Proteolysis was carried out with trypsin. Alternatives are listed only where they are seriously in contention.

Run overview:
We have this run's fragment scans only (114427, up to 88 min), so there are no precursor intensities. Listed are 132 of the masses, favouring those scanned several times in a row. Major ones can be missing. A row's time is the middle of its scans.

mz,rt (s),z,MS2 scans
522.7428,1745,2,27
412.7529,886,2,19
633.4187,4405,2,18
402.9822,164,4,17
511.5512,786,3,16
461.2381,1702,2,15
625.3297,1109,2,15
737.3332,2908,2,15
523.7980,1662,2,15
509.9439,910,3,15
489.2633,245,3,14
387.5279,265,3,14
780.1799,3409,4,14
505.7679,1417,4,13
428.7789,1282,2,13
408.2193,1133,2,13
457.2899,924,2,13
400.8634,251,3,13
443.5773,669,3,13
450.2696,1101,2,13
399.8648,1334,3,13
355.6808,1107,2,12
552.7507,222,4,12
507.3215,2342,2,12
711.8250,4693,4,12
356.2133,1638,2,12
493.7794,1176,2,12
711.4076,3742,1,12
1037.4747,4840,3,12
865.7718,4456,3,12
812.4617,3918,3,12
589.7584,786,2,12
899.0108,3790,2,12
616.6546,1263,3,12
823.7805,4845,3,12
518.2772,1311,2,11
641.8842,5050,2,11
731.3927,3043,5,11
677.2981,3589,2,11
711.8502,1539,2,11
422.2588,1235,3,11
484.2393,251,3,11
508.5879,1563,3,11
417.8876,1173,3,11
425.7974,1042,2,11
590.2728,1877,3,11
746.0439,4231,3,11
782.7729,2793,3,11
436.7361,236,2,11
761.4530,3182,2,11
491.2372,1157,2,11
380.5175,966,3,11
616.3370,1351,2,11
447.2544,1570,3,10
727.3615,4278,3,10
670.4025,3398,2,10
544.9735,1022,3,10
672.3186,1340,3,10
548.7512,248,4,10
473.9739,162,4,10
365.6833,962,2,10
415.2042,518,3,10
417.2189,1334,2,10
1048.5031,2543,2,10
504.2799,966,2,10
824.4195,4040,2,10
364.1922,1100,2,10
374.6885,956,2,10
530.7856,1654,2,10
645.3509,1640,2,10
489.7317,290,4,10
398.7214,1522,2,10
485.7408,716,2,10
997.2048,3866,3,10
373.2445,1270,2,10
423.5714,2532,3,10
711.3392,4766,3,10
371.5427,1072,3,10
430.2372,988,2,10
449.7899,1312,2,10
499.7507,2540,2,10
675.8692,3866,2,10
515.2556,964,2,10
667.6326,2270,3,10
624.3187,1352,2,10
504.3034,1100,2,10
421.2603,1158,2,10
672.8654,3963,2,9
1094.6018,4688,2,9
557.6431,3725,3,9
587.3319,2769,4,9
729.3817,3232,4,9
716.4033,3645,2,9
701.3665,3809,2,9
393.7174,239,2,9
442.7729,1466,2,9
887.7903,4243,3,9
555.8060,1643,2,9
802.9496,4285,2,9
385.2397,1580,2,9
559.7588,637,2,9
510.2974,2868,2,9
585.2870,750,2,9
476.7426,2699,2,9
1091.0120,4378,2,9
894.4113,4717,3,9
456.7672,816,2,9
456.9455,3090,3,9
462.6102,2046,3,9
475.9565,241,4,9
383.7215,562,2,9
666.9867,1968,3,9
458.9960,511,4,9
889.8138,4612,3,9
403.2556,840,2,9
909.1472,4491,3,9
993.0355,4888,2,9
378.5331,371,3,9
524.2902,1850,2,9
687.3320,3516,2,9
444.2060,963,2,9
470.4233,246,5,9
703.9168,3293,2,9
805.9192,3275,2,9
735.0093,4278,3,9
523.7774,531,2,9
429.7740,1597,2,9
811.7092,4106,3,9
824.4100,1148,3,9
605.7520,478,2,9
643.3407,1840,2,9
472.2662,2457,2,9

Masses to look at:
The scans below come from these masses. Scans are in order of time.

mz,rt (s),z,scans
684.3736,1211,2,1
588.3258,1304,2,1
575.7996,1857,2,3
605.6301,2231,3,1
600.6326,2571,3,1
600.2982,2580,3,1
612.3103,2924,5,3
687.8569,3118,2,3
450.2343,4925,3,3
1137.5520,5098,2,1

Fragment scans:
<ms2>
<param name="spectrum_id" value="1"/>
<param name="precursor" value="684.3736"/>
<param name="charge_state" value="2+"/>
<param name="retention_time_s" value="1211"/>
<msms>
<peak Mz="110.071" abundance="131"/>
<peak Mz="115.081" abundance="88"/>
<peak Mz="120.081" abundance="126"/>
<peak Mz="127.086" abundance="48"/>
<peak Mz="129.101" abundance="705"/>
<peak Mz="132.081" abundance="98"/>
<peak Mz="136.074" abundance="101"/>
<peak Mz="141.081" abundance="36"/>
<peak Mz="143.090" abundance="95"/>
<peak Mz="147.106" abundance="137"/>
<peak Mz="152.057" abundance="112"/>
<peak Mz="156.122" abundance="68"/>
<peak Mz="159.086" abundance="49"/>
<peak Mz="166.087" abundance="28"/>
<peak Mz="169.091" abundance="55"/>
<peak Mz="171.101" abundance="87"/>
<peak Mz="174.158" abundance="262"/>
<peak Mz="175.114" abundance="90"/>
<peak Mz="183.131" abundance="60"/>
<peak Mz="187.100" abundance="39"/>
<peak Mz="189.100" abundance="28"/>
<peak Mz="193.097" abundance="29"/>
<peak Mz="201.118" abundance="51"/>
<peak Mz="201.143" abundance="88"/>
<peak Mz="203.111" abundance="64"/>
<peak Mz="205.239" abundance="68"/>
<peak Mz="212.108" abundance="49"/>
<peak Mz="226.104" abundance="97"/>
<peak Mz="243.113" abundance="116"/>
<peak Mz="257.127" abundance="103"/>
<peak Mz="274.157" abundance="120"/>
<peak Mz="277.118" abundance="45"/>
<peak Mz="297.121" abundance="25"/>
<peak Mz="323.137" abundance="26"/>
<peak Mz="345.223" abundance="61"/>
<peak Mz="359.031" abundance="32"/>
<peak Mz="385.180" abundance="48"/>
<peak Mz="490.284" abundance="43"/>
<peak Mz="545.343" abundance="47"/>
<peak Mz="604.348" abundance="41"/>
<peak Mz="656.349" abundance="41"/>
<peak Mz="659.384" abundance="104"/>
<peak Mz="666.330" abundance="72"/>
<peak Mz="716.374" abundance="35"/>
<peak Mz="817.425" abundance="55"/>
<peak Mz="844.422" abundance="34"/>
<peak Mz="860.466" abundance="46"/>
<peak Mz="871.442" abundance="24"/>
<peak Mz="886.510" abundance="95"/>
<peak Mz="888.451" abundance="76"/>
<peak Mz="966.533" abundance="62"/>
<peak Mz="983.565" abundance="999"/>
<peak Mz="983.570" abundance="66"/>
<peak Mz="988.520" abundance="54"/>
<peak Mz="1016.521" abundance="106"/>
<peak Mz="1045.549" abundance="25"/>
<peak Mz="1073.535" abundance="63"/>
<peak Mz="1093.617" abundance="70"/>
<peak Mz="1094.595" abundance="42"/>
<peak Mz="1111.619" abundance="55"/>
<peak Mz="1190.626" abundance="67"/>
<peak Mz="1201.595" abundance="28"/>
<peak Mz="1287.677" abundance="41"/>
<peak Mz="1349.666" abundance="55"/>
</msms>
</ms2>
Explained peaks: b3 = 257.127 | y3 = 345.223 | b4 = 385.180 | y5 = 545.343 | y6 = 659.384 | y8 = 886.510 | y9-NH3 = 966.533 | y9 = 983.565 | y10-H2O = 1093.617 | y10-NH3 = 1094.595 | y10 = 1111.619
Interpretation: AANQPNLNSIAVR, high

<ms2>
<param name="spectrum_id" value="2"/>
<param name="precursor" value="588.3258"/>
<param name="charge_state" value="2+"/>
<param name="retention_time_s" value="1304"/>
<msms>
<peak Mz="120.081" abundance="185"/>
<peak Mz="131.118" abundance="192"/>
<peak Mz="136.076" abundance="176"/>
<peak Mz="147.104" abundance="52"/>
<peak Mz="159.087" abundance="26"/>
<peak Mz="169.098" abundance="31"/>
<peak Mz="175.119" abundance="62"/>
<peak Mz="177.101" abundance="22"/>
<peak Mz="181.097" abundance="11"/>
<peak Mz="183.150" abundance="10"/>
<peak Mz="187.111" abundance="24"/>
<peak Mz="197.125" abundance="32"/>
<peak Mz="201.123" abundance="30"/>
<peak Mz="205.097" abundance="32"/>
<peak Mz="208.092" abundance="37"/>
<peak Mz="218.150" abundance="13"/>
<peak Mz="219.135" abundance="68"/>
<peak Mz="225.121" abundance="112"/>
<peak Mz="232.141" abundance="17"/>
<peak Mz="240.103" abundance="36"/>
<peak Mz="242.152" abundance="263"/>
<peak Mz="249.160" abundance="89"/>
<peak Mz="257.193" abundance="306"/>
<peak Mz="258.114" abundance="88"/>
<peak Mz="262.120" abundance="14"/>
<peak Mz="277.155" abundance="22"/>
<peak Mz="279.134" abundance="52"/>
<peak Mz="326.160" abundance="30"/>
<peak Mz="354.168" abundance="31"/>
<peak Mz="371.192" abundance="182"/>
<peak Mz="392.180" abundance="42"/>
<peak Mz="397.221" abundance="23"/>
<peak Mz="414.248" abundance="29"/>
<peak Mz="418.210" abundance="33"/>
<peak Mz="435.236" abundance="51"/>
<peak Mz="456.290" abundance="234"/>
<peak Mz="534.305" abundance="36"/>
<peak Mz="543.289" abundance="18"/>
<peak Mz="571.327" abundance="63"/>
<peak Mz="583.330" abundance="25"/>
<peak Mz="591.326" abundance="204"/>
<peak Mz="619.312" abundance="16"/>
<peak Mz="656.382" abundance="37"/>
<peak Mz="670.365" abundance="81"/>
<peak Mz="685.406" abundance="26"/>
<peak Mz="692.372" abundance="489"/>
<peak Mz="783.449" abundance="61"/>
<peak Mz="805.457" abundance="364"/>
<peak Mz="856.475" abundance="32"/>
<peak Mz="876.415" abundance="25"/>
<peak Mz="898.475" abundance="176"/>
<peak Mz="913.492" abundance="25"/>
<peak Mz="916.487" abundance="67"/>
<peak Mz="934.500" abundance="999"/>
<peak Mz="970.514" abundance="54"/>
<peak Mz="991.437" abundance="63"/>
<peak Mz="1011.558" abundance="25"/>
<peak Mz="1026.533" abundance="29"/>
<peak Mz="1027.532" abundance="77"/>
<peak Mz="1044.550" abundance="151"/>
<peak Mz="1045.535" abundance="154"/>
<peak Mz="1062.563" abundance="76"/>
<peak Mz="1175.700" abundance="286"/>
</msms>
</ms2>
Explained peaks: imm(Y) = 136.076 | b2-NH3 = 225.121 | b2 = 242.152 | y2 = 279.134 | b3-NH3 = 354.168 | b3 = 371.192 | int TGVR = 414.248 | y3-NH3 = 418.210 | y3 = 435.236 | y4 = 534.305 | y5 = 591.326 | y6 = 692.372 | y7 = 805.457 | y8-H2O = 916.487 | y8 = 934.500 | y9-H2O = 1044.550 | y9-NH3 = 1045.535 | y9 = 1062.563
Interpretation: IQEITGVRPY, high

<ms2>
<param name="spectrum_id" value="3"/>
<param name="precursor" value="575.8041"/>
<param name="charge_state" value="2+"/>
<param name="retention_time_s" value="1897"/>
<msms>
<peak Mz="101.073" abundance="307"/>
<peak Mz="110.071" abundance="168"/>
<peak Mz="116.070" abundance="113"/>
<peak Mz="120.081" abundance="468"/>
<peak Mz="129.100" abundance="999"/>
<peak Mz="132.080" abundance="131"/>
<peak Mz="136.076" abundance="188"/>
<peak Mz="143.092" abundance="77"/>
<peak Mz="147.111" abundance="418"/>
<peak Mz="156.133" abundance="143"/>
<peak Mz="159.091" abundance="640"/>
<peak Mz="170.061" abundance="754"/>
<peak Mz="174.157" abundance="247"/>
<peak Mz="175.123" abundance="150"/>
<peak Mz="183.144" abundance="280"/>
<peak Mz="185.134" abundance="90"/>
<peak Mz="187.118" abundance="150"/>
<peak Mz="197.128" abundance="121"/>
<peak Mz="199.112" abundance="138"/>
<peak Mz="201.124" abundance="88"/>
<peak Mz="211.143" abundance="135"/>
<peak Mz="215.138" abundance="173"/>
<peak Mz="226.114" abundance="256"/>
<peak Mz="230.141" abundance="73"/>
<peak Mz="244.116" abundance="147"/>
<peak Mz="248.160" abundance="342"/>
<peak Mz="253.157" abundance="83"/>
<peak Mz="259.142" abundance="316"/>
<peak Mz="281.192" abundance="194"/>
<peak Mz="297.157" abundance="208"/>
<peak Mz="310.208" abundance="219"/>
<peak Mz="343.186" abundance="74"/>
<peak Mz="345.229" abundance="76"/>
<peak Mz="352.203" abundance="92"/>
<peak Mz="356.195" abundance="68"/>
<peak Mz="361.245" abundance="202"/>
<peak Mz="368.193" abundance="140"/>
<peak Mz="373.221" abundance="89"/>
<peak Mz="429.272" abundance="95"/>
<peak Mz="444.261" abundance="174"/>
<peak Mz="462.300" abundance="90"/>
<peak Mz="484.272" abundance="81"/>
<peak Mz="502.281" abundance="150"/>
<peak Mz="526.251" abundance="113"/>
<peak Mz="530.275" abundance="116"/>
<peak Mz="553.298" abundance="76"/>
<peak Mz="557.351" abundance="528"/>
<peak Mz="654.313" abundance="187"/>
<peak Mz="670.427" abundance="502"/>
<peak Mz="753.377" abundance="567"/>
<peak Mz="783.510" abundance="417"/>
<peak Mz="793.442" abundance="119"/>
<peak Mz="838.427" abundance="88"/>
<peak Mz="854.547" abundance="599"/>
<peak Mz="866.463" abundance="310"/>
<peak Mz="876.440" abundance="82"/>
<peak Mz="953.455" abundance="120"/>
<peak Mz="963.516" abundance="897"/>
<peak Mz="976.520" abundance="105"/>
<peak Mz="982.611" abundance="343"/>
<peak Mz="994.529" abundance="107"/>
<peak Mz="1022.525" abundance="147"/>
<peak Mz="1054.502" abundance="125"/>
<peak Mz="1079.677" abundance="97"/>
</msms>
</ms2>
Explained peaks: imm(Y) = 136.076 | y1 = 147.111 | imm(W) = 159.091 | y4 = 526.251 | int PIVQD = 553.298 | y5 = 654.313 | y6 = 753.377 | y7 = 866.463 | y8 = 963.516
Interpretation: WPIVQDTYK via the M+1 peak, high

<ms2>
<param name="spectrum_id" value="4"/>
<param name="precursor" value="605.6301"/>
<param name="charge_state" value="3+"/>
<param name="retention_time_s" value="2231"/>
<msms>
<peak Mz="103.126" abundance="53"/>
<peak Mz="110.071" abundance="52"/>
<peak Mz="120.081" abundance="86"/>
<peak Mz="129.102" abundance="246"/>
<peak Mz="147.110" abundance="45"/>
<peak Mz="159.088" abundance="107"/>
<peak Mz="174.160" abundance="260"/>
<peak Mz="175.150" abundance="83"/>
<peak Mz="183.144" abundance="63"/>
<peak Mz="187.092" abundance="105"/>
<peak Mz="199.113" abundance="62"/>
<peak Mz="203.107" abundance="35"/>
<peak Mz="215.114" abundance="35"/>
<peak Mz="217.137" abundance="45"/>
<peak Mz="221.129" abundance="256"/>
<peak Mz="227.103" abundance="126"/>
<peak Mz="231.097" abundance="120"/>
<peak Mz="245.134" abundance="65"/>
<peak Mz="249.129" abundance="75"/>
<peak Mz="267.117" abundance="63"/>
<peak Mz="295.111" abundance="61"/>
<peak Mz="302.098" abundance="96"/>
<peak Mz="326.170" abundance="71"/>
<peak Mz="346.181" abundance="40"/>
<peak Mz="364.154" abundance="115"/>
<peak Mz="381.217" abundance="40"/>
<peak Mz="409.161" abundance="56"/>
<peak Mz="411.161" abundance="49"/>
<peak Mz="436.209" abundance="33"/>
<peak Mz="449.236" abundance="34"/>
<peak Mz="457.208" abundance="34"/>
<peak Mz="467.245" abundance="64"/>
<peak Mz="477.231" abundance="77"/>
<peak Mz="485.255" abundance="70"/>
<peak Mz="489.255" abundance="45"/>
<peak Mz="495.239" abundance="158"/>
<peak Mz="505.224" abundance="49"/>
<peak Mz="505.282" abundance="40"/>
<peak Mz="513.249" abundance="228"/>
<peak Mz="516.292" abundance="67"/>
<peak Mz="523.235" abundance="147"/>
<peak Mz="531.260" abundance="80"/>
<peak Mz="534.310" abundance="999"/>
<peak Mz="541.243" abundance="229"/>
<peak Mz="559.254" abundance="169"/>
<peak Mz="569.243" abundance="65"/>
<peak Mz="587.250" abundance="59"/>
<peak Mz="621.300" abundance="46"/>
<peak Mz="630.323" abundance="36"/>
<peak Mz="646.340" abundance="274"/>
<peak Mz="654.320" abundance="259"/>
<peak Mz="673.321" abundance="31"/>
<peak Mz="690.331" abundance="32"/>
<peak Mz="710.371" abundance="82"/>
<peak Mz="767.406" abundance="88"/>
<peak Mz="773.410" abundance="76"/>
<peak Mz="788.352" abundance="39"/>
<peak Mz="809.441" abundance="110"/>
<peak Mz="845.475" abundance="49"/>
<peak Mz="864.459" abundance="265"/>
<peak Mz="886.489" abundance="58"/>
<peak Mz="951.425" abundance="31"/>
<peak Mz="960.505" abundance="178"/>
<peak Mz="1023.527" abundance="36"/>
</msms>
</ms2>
Explained peaks: imm(H) = 110.071 | imm(F) = 120.081 | y1-H2O = 129.102 | y1 = 147.110 | a2 = 267.117 | b2 = 295.111 | y6 = 654.320 | b6-H2O = 690.331 | y7 = 767.406 | y8 = 864.459 | b8 = 951.425
Interpretation: M(+15.99)FNISVENPLGSEHPK, fairly high

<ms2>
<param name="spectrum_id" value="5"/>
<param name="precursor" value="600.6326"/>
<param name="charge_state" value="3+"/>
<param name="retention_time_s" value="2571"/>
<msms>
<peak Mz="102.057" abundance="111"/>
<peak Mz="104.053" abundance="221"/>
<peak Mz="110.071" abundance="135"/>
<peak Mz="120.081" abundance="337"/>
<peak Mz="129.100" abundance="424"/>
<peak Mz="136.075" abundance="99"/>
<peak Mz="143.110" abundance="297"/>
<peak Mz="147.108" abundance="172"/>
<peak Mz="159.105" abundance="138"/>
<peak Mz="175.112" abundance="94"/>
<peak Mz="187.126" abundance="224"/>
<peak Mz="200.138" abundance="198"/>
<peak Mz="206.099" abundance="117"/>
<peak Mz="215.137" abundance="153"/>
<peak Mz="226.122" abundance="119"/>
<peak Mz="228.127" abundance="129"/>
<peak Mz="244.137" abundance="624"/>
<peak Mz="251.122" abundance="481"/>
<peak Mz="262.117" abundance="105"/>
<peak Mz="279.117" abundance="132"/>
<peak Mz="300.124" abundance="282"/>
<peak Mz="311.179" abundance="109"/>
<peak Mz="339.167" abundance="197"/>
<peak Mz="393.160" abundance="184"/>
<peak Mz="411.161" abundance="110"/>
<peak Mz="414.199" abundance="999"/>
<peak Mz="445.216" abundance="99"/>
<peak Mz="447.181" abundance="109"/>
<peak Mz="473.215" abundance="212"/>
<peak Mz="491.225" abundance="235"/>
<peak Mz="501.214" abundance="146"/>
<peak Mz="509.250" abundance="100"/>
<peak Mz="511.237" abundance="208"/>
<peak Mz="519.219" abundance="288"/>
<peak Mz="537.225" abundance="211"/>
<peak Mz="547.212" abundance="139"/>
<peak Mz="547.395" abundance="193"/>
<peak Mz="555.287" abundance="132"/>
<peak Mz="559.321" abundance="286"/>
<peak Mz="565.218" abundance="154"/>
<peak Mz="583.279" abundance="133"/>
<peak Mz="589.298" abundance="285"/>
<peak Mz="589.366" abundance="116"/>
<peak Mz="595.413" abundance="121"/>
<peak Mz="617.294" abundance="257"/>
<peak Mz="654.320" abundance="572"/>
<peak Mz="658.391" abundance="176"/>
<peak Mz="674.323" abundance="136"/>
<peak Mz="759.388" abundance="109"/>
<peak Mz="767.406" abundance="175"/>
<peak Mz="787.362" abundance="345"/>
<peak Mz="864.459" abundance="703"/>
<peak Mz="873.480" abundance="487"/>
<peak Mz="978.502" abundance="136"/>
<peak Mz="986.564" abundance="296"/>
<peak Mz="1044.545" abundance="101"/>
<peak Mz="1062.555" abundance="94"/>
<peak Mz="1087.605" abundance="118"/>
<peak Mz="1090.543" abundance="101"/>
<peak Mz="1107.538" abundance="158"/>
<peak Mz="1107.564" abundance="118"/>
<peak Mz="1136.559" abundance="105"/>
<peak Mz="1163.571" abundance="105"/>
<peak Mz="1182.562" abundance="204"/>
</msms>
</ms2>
Explained peaks: imm(E) = 102.057 | imm(M) = 104.053 | imm(H) = 110.071 | imm(F) = 120.081 | a2 = 251.122 | b2 = 279.117 | b3 = 393.160 | int GSEH = 411.161 | y6 = 654.320 | y7 = 767.406 | y8 = 864.459 | y9 = 978.502 | y10 = 1107.538
Interpretation: MFNISVENPLGSEHPK via the M+1 peak, fairly high

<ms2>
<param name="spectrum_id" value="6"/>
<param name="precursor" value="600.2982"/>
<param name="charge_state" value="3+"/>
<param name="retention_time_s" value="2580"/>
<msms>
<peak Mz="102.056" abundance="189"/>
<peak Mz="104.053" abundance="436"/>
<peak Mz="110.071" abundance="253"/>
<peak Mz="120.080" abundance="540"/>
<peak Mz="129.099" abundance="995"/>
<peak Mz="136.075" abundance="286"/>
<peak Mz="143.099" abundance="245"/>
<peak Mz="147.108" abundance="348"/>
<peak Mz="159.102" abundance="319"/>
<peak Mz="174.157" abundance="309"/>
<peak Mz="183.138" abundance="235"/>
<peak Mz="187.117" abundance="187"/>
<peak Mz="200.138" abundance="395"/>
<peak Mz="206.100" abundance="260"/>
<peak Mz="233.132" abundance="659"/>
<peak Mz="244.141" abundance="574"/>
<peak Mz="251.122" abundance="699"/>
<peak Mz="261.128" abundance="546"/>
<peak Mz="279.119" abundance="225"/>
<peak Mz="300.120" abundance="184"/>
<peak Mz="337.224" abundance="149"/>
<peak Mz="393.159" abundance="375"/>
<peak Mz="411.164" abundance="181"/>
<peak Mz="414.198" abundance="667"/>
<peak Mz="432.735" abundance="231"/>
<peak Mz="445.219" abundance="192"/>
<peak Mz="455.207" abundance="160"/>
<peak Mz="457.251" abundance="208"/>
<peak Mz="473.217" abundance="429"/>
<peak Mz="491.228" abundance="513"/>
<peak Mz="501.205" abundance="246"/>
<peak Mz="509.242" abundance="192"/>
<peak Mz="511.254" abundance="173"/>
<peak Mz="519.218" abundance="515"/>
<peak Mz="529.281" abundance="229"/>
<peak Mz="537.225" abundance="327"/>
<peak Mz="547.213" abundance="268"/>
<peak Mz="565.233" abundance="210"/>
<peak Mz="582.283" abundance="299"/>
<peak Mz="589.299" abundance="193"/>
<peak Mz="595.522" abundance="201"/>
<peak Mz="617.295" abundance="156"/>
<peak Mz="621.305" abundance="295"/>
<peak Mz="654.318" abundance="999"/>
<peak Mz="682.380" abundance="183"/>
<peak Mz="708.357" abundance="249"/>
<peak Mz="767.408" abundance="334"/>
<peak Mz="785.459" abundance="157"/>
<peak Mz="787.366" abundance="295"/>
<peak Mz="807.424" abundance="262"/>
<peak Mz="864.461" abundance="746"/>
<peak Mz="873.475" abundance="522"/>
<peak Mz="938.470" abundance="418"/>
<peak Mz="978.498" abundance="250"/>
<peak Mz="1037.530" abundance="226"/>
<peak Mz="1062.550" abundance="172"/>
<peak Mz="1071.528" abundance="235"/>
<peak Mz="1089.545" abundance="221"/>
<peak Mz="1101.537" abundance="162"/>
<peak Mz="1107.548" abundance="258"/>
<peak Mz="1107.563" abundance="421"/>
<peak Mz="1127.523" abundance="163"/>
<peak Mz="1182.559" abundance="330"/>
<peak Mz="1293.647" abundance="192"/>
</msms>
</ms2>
Relative to scan 4, this peptide measures about 16.00 Da lighter. Shared peaks include scan 4's y6, y7 and y8. Shifted by that mass: that scan's b2 to 279.119.
Explained peaks: imm(E) = 102.056 | imm(M) = 104.053 | imm(H) = 110.071 | imm(F) = 120.080 | a2 = 251.122 | b2 = 279.119 | b3 = 393.159 | int GSEH = 411.164 | y8 2+ = 432.735 | int PLGSEH = 621.305 | y6 = 654.318 | y7 = 767.408 | y8 = 864.461 | y9 = 978.498 | y10-H2O = 1089.545 | y10 = 1107.548 | y12 = 1293.647
Interpretation: MFNISVENPLGSEHPK, high

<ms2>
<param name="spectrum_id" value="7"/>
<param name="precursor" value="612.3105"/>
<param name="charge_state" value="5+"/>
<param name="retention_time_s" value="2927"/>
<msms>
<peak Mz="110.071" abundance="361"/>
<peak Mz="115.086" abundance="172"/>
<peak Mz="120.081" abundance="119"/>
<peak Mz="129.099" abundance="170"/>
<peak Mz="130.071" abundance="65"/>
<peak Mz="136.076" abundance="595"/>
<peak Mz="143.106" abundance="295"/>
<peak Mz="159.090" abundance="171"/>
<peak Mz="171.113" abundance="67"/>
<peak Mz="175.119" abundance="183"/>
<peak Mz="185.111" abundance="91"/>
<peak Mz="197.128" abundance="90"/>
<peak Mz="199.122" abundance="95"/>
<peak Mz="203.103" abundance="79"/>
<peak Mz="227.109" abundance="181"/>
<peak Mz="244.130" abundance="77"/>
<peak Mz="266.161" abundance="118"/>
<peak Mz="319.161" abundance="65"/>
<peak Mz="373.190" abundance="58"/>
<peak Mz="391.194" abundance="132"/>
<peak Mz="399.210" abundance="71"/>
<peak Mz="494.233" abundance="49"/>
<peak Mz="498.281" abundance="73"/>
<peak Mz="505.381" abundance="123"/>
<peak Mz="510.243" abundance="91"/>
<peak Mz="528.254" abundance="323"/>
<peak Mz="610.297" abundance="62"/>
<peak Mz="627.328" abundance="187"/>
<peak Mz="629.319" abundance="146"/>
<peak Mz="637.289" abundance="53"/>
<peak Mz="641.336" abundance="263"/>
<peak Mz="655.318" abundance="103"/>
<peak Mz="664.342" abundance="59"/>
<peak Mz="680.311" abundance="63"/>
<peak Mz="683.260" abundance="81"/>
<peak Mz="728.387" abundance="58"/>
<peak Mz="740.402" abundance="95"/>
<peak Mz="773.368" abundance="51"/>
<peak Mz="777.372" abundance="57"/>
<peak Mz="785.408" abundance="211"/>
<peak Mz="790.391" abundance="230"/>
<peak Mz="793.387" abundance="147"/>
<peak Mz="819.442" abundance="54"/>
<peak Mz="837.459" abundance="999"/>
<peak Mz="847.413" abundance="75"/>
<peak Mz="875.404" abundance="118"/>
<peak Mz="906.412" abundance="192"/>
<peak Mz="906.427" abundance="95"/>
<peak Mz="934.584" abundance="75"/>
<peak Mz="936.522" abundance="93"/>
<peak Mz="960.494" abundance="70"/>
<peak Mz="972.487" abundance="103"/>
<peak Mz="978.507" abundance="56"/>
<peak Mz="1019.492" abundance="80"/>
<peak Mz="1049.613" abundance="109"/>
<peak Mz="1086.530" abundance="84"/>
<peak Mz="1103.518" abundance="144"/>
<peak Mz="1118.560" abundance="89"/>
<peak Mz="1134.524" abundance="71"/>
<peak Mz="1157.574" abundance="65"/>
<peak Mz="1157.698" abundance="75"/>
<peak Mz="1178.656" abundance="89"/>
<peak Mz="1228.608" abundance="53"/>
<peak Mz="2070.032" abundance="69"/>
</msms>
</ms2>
Explained peaks: imm(H) = 110.071 | imm(Y) = 136.076 | imm(W) = 159.090 | int GI = 171.113 | y1 = 175.119 | int VP = 197.128 | b2 = 266.161 | b5-H2O 2+ = 319.161 | y3-H2O = 373.190 | y3 = 391.194 | int INHE = 494.233 | y4-H2O = 510.243 | y4 = 528.254 | a5 = 627.328 | y5 = 641.336 | b5 = 655.318 | y18 3+ = 728.387 | y6 = 740.402 | b19 3+ = 773.368 | int PEWINH = 777.372 | y7-H2O = 819.442 | y7 = 837.459 | a7 = 847.413 | b7 = 875.404 | y8 = 936.522 | y9 = 1049.613 | b9 = 1103.518 | y10 = 1178.656 | y17 = 2070.032
Interpretation: HKPEYYGIDPEWINHELVPVIHTDR, high
Probably mixed in: AANDSFAANWGVMVSHR, 3+, precursor 611.62. Ions: y3 = 399.210 | y4 = 498.281 | y5 = 629.319 | y7 = 785.408

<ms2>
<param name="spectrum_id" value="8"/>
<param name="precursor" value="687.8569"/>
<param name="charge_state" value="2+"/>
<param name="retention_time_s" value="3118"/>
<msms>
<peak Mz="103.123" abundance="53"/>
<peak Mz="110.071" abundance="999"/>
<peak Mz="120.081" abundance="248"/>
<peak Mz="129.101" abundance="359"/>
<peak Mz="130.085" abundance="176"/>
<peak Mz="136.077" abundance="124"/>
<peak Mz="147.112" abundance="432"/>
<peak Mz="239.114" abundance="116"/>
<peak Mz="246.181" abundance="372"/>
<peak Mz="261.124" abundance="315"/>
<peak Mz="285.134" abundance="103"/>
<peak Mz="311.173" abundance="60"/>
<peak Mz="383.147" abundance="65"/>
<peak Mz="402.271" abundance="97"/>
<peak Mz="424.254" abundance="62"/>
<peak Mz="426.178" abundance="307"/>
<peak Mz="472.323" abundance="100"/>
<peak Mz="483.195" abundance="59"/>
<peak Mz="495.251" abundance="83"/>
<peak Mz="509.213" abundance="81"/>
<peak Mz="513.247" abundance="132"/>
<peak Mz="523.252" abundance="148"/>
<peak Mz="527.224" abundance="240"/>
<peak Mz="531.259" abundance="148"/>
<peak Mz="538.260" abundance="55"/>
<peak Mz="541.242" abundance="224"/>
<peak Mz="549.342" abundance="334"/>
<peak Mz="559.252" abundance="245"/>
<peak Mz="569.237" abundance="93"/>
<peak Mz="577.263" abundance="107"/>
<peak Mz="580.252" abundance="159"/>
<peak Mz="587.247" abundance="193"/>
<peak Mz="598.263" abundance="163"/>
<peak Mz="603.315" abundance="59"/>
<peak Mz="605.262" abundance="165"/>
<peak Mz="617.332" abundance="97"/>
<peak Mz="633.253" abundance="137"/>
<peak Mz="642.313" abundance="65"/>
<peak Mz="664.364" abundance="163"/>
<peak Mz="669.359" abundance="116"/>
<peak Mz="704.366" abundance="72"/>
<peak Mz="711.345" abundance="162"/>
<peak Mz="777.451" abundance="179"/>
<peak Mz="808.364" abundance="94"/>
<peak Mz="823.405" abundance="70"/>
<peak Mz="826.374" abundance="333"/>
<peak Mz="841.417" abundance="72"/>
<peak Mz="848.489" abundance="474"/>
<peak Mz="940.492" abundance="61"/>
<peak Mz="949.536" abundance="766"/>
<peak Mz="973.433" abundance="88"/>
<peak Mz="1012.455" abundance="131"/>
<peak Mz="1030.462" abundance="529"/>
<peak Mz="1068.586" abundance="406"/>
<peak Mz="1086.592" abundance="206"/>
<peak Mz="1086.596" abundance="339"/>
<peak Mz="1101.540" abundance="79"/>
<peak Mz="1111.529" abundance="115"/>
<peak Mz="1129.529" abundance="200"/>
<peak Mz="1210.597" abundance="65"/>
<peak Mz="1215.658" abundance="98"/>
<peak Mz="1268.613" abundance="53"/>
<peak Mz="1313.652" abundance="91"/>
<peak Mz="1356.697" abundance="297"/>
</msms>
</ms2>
Explained peaks: imm(H) = 110.071 | imm(F) = 120.081 | y1-H2O = 129.101 | y1-NH3 = 130.085 | y1 = 147.112 | int HT = 239.114 | y2 = 246.181 | a2 = 261.124 | int FH = 285.134 | y4 = 402.271 | b3 = 426.178 | b4-H2O = 509.213 | b4 = 527.224 | y5 = 549.342 | b5-H2O = 580.252 | b5 = 598.263 | y11 2+ = 617.332 | y6 = 664.364 | b6 = 711.345 | y7 = 777.451 | b7-H2O = 808.364 | b7 = 826.374 | y8 = 848.489 | y9 = 949.536 | b8 = 973.433 | b9-H2O = 1012.455 | b9 = 1030.462 | y10-H2O = 1068.586 | y10 = 1086.592 | a10 = 1101.540 | b10-H2O = 1111.529 | b10 = 1129.529 | b11-H2O = 1210.597 | y11-H2O = 1215.658
Interpretation: (+26.02)-DFHTAIDFGVVK, fairly high

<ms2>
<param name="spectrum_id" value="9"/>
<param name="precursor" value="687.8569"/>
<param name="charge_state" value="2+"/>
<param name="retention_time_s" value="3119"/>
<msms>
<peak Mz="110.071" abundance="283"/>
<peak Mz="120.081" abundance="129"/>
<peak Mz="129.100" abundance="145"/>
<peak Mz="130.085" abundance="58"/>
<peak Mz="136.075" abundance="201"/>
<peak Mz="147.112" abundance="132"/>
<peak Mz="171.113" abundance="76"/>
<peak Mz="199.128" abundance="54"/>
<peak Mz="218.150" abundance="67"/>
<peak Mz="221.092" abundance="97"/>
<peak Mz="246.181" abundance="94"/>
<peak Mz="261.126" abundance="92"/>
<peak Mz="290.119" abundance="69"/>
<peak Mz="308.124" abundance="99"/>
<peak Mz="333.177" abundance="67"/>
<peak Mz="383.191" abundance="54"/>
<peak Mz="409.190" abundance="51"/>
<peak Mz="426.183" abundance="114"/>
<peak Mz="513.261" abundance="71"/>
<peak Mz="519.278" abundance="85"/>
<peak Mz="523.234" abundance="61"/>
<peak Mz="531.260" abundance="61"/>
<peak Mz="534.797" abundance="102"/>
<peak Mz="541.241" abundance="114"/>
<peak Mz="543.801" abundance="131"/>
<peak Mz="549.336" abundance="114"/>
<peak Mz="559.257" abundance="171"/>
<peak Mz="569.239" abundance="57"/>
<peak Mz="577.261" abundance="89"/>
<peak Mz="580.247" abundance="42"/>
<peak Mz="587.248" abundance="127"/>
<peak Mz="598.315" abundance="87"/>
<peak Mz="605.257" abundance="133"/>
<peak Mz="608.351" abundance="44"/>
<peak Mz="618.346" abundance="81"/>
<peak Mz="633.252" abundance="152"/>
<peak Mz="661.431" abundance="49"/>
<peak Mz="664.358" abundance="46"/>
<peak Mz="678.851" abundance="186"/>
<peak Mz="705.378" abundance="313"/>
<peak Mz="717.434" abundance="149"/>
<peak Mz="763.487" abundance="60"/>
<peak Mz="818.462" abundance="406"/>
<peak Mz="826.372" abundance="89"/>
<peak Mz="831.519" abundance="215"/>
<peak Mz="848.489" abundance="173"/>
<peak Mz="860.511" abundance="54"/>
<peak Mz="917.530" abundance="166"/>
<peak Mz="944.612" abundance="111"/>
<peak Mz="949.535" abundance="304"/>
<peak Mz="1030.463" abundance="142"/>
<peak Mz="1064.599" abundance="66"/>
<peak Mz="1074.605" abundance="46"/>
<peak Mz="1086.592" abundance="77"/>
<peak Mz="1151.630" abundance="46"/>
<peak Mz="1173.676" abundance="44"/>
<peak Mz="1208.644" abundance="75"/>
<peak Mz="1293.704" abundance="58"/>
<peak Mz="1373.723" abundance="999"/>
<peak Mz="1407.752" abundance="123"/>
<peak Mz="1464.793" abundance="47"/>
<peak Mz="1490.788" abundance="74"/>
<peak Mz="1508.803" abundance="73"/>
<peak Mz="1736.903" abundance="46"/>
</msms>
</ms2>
The same precursor as scan 8 and at about the same time. The peaks in common include that scan's b9, y1, y2, y5, y6, y8, y9 and y10.
Explained peaks: imm(H) = 110.071 | imm(F) = 120.081 | y1-NH3 = 130.085 | y1 = 147.112 | y2 = 246.181 | a2 = 261.126 | y10-H2O 2+ = 534.797 | y10 2+ = 543.801 | y5 = 549.336 | b5-H2O = 580.247 | y6 = 664.358 | prec-H2O 2+ = 678.851 | b7 = 826.372 | y8 = 848.489 | y9 = 949.535 | b9 = 1030.463 | y10 = 1086.592
Interpretation: (+26.02)-DFHTAIDFGVVK, fairly high

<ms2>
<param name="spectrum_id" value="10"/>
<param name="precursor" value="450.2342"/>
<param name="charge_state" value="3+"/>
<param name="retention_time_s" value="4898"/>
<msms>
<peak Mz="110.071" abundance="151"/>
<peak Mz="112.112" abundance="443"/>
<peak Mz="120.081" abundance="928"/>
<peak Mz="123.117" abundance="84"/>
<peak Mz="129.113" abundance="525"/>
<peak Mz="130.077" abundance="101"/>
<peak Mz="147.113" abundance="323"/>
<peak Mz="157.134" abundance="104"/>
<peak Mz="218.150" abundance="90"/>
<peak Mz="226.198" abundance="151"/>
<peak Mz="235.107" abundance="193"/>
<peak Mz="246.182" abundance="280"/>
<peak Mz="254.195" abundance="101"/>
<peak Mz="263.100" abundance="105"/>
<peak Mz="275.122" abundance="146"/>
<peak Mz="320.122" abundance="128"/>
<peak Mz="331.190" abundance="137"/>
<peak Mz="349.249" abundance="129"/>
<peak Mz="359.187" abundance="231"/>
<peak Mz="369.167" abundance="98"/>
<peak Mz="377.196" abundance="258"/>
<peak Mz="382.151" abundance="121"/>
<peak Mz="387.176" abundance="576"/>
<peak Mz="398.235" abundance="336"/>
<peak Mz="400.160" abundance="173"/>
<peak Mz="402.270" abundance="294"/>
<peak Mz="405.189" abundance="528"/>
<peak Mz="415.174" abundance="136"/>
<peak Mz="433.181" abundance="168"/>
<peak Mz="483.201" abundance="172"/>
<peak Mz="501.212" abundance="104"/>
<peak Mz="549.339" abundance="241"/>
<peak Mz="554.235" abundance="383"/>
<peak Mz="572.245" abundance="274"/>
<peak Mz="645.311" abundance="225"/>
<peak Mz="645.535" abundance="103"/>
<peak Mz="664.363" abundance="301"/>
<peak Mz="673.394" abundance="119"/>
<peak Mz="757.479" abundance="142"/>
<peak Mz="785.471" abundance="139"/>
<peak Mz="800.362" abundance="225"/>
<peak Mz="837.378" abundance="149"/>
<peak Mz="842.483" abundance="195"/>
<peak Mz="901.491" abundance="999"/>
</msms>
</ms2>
Against scan 8, this peptide measures about 26.02 Da lighter. Recurring here: scan 8's y1, y2, y4, y5 and y6. Shifted by that mass: scan 8's b3 to 400.160, b4 to 501.212, b5 to 572.245, b7 to 800.362.
Explained peaks: imm(H) = 110.071 | imm(F) = 120.081 | y1 = 147.113 | a2 = 235.107 | y2 = 246.182 | b2 = 263.100 | int DFG = 320.122 | b3-H2O = 382.151 | b3 = 400.160 | y4 = 402.270 | b4-H2O = 483.201 | b4 = 501.212 | y5 = 549.339 | b5-H2O = 554.235 | b5 = 572.245 | y6 = 664.363 | b7 = 800.362
Interpretation: DFHTAIDFGVVK, high

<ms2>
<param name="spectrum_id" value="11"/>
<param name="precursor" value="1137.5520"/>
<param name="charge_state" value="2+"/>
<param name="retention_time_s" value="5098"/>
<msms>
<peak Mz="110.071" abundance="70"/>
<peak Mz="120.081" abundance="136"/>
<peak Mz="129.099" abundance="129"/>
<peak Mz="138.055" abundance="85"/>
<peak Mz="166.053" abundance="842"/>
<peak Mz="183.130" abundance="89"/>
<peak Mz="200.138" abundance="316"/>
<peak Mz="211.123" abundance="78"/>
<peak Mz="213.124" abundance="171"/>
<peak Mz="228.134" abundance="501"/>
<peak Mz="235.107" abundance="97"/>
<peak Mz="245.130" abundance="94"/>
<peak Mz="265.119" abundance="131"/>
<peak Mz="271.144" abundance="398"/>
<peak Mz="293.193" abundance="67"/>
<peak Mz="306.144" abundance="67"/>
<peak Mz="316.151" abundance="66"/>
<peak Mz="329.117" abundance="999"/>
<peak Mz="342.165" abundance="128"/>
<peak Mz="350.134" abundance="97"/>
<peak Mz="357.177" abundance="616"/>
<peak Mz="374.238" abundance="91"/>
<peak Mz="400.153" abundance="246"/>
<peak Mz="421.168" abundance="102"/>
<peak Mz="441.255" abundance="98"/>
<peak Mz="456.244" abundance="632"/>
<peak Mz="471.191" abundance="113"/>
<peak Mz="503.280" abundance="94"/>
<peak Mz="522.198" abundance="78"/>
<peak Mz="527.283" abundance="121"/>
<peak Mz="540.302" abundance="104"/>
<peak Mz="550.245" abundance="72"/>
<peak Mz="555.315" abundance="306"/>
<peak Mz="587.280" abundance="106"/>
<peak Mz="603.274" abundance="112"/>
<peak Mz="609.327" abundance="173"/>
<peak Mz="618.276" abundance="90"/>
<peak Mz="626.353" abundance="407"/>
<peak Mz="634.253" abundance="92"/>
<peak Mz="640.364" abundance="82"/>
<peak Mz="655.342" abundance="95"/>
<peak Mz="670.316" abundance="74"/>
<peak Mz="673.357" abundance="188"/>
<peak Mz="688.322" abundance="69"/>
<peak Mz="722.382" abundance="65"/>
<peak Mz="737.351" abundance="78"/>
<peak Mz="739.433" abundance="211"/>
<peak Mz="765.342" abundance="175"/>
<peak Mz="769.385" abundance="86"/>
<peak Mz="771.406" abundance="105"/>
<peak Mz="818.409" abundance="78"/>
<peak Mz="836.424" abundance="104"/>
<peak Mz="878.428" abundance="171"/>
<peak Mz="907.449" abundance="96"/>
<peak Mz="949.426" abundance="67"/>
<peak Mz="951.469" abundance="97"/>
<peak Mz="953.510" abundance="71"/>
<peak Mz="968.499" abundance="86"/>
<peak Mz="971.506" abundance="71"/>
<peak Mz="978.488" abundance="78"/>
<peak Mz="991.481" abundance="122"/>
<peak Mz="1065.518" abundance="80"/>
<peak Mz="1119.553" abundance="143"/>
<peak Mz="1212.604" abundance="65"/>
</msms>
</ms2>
Explained peaks: imm(F) = 120.081 | y1 = 166.053 | a2 = 200.138 | b2 = 228.134 | int YA = 235.107 | int PF = 245.130 | y2-CH4SO = 265.119 | int YAA = 306.144 | int TVD = 316.151 | y2 = 329.117 | int DYA = 350.134 | b3 = 357.177 | y3 = 400.153 | int DYAA = 421.168 | b4 = 456.244 | y4 = 471.191 | b5 = 555.315 | b6-NH3 = 609.327 | b6 = 626.353 | y5 = 634.253 | int PFITVD = 673.357 | b7 = 739.433 | b9-NH3 = 951.469 | b9 = 968.499
Interpretation: NIEVVAINDPFITVDYAAYM(+15.99), high

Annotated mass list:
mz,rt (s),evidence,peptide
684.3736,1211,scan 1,AANQPNLNSIAVR
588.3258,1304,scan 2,IQEITGVRPY
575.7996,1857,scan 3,WPIVQDTYK via the M+1 peak
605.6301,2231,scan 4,M(+15.99)FNISVENPLGSEHPK
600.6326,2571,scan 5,MFNISVENPLGSEHPK via the M+1 peak
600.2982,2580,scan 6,MFNISVENPLGSEHPK
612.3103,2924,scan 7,HKPEYYGIDPEWINHELVPVIHTDR
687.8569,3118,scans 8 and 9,(+26.02)-DFHTAIDFGVVK
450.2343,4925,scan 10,DFHTAIDFGVVK
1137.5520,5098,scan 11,NIEVVAINDPFITVDYAAYM(+15.99)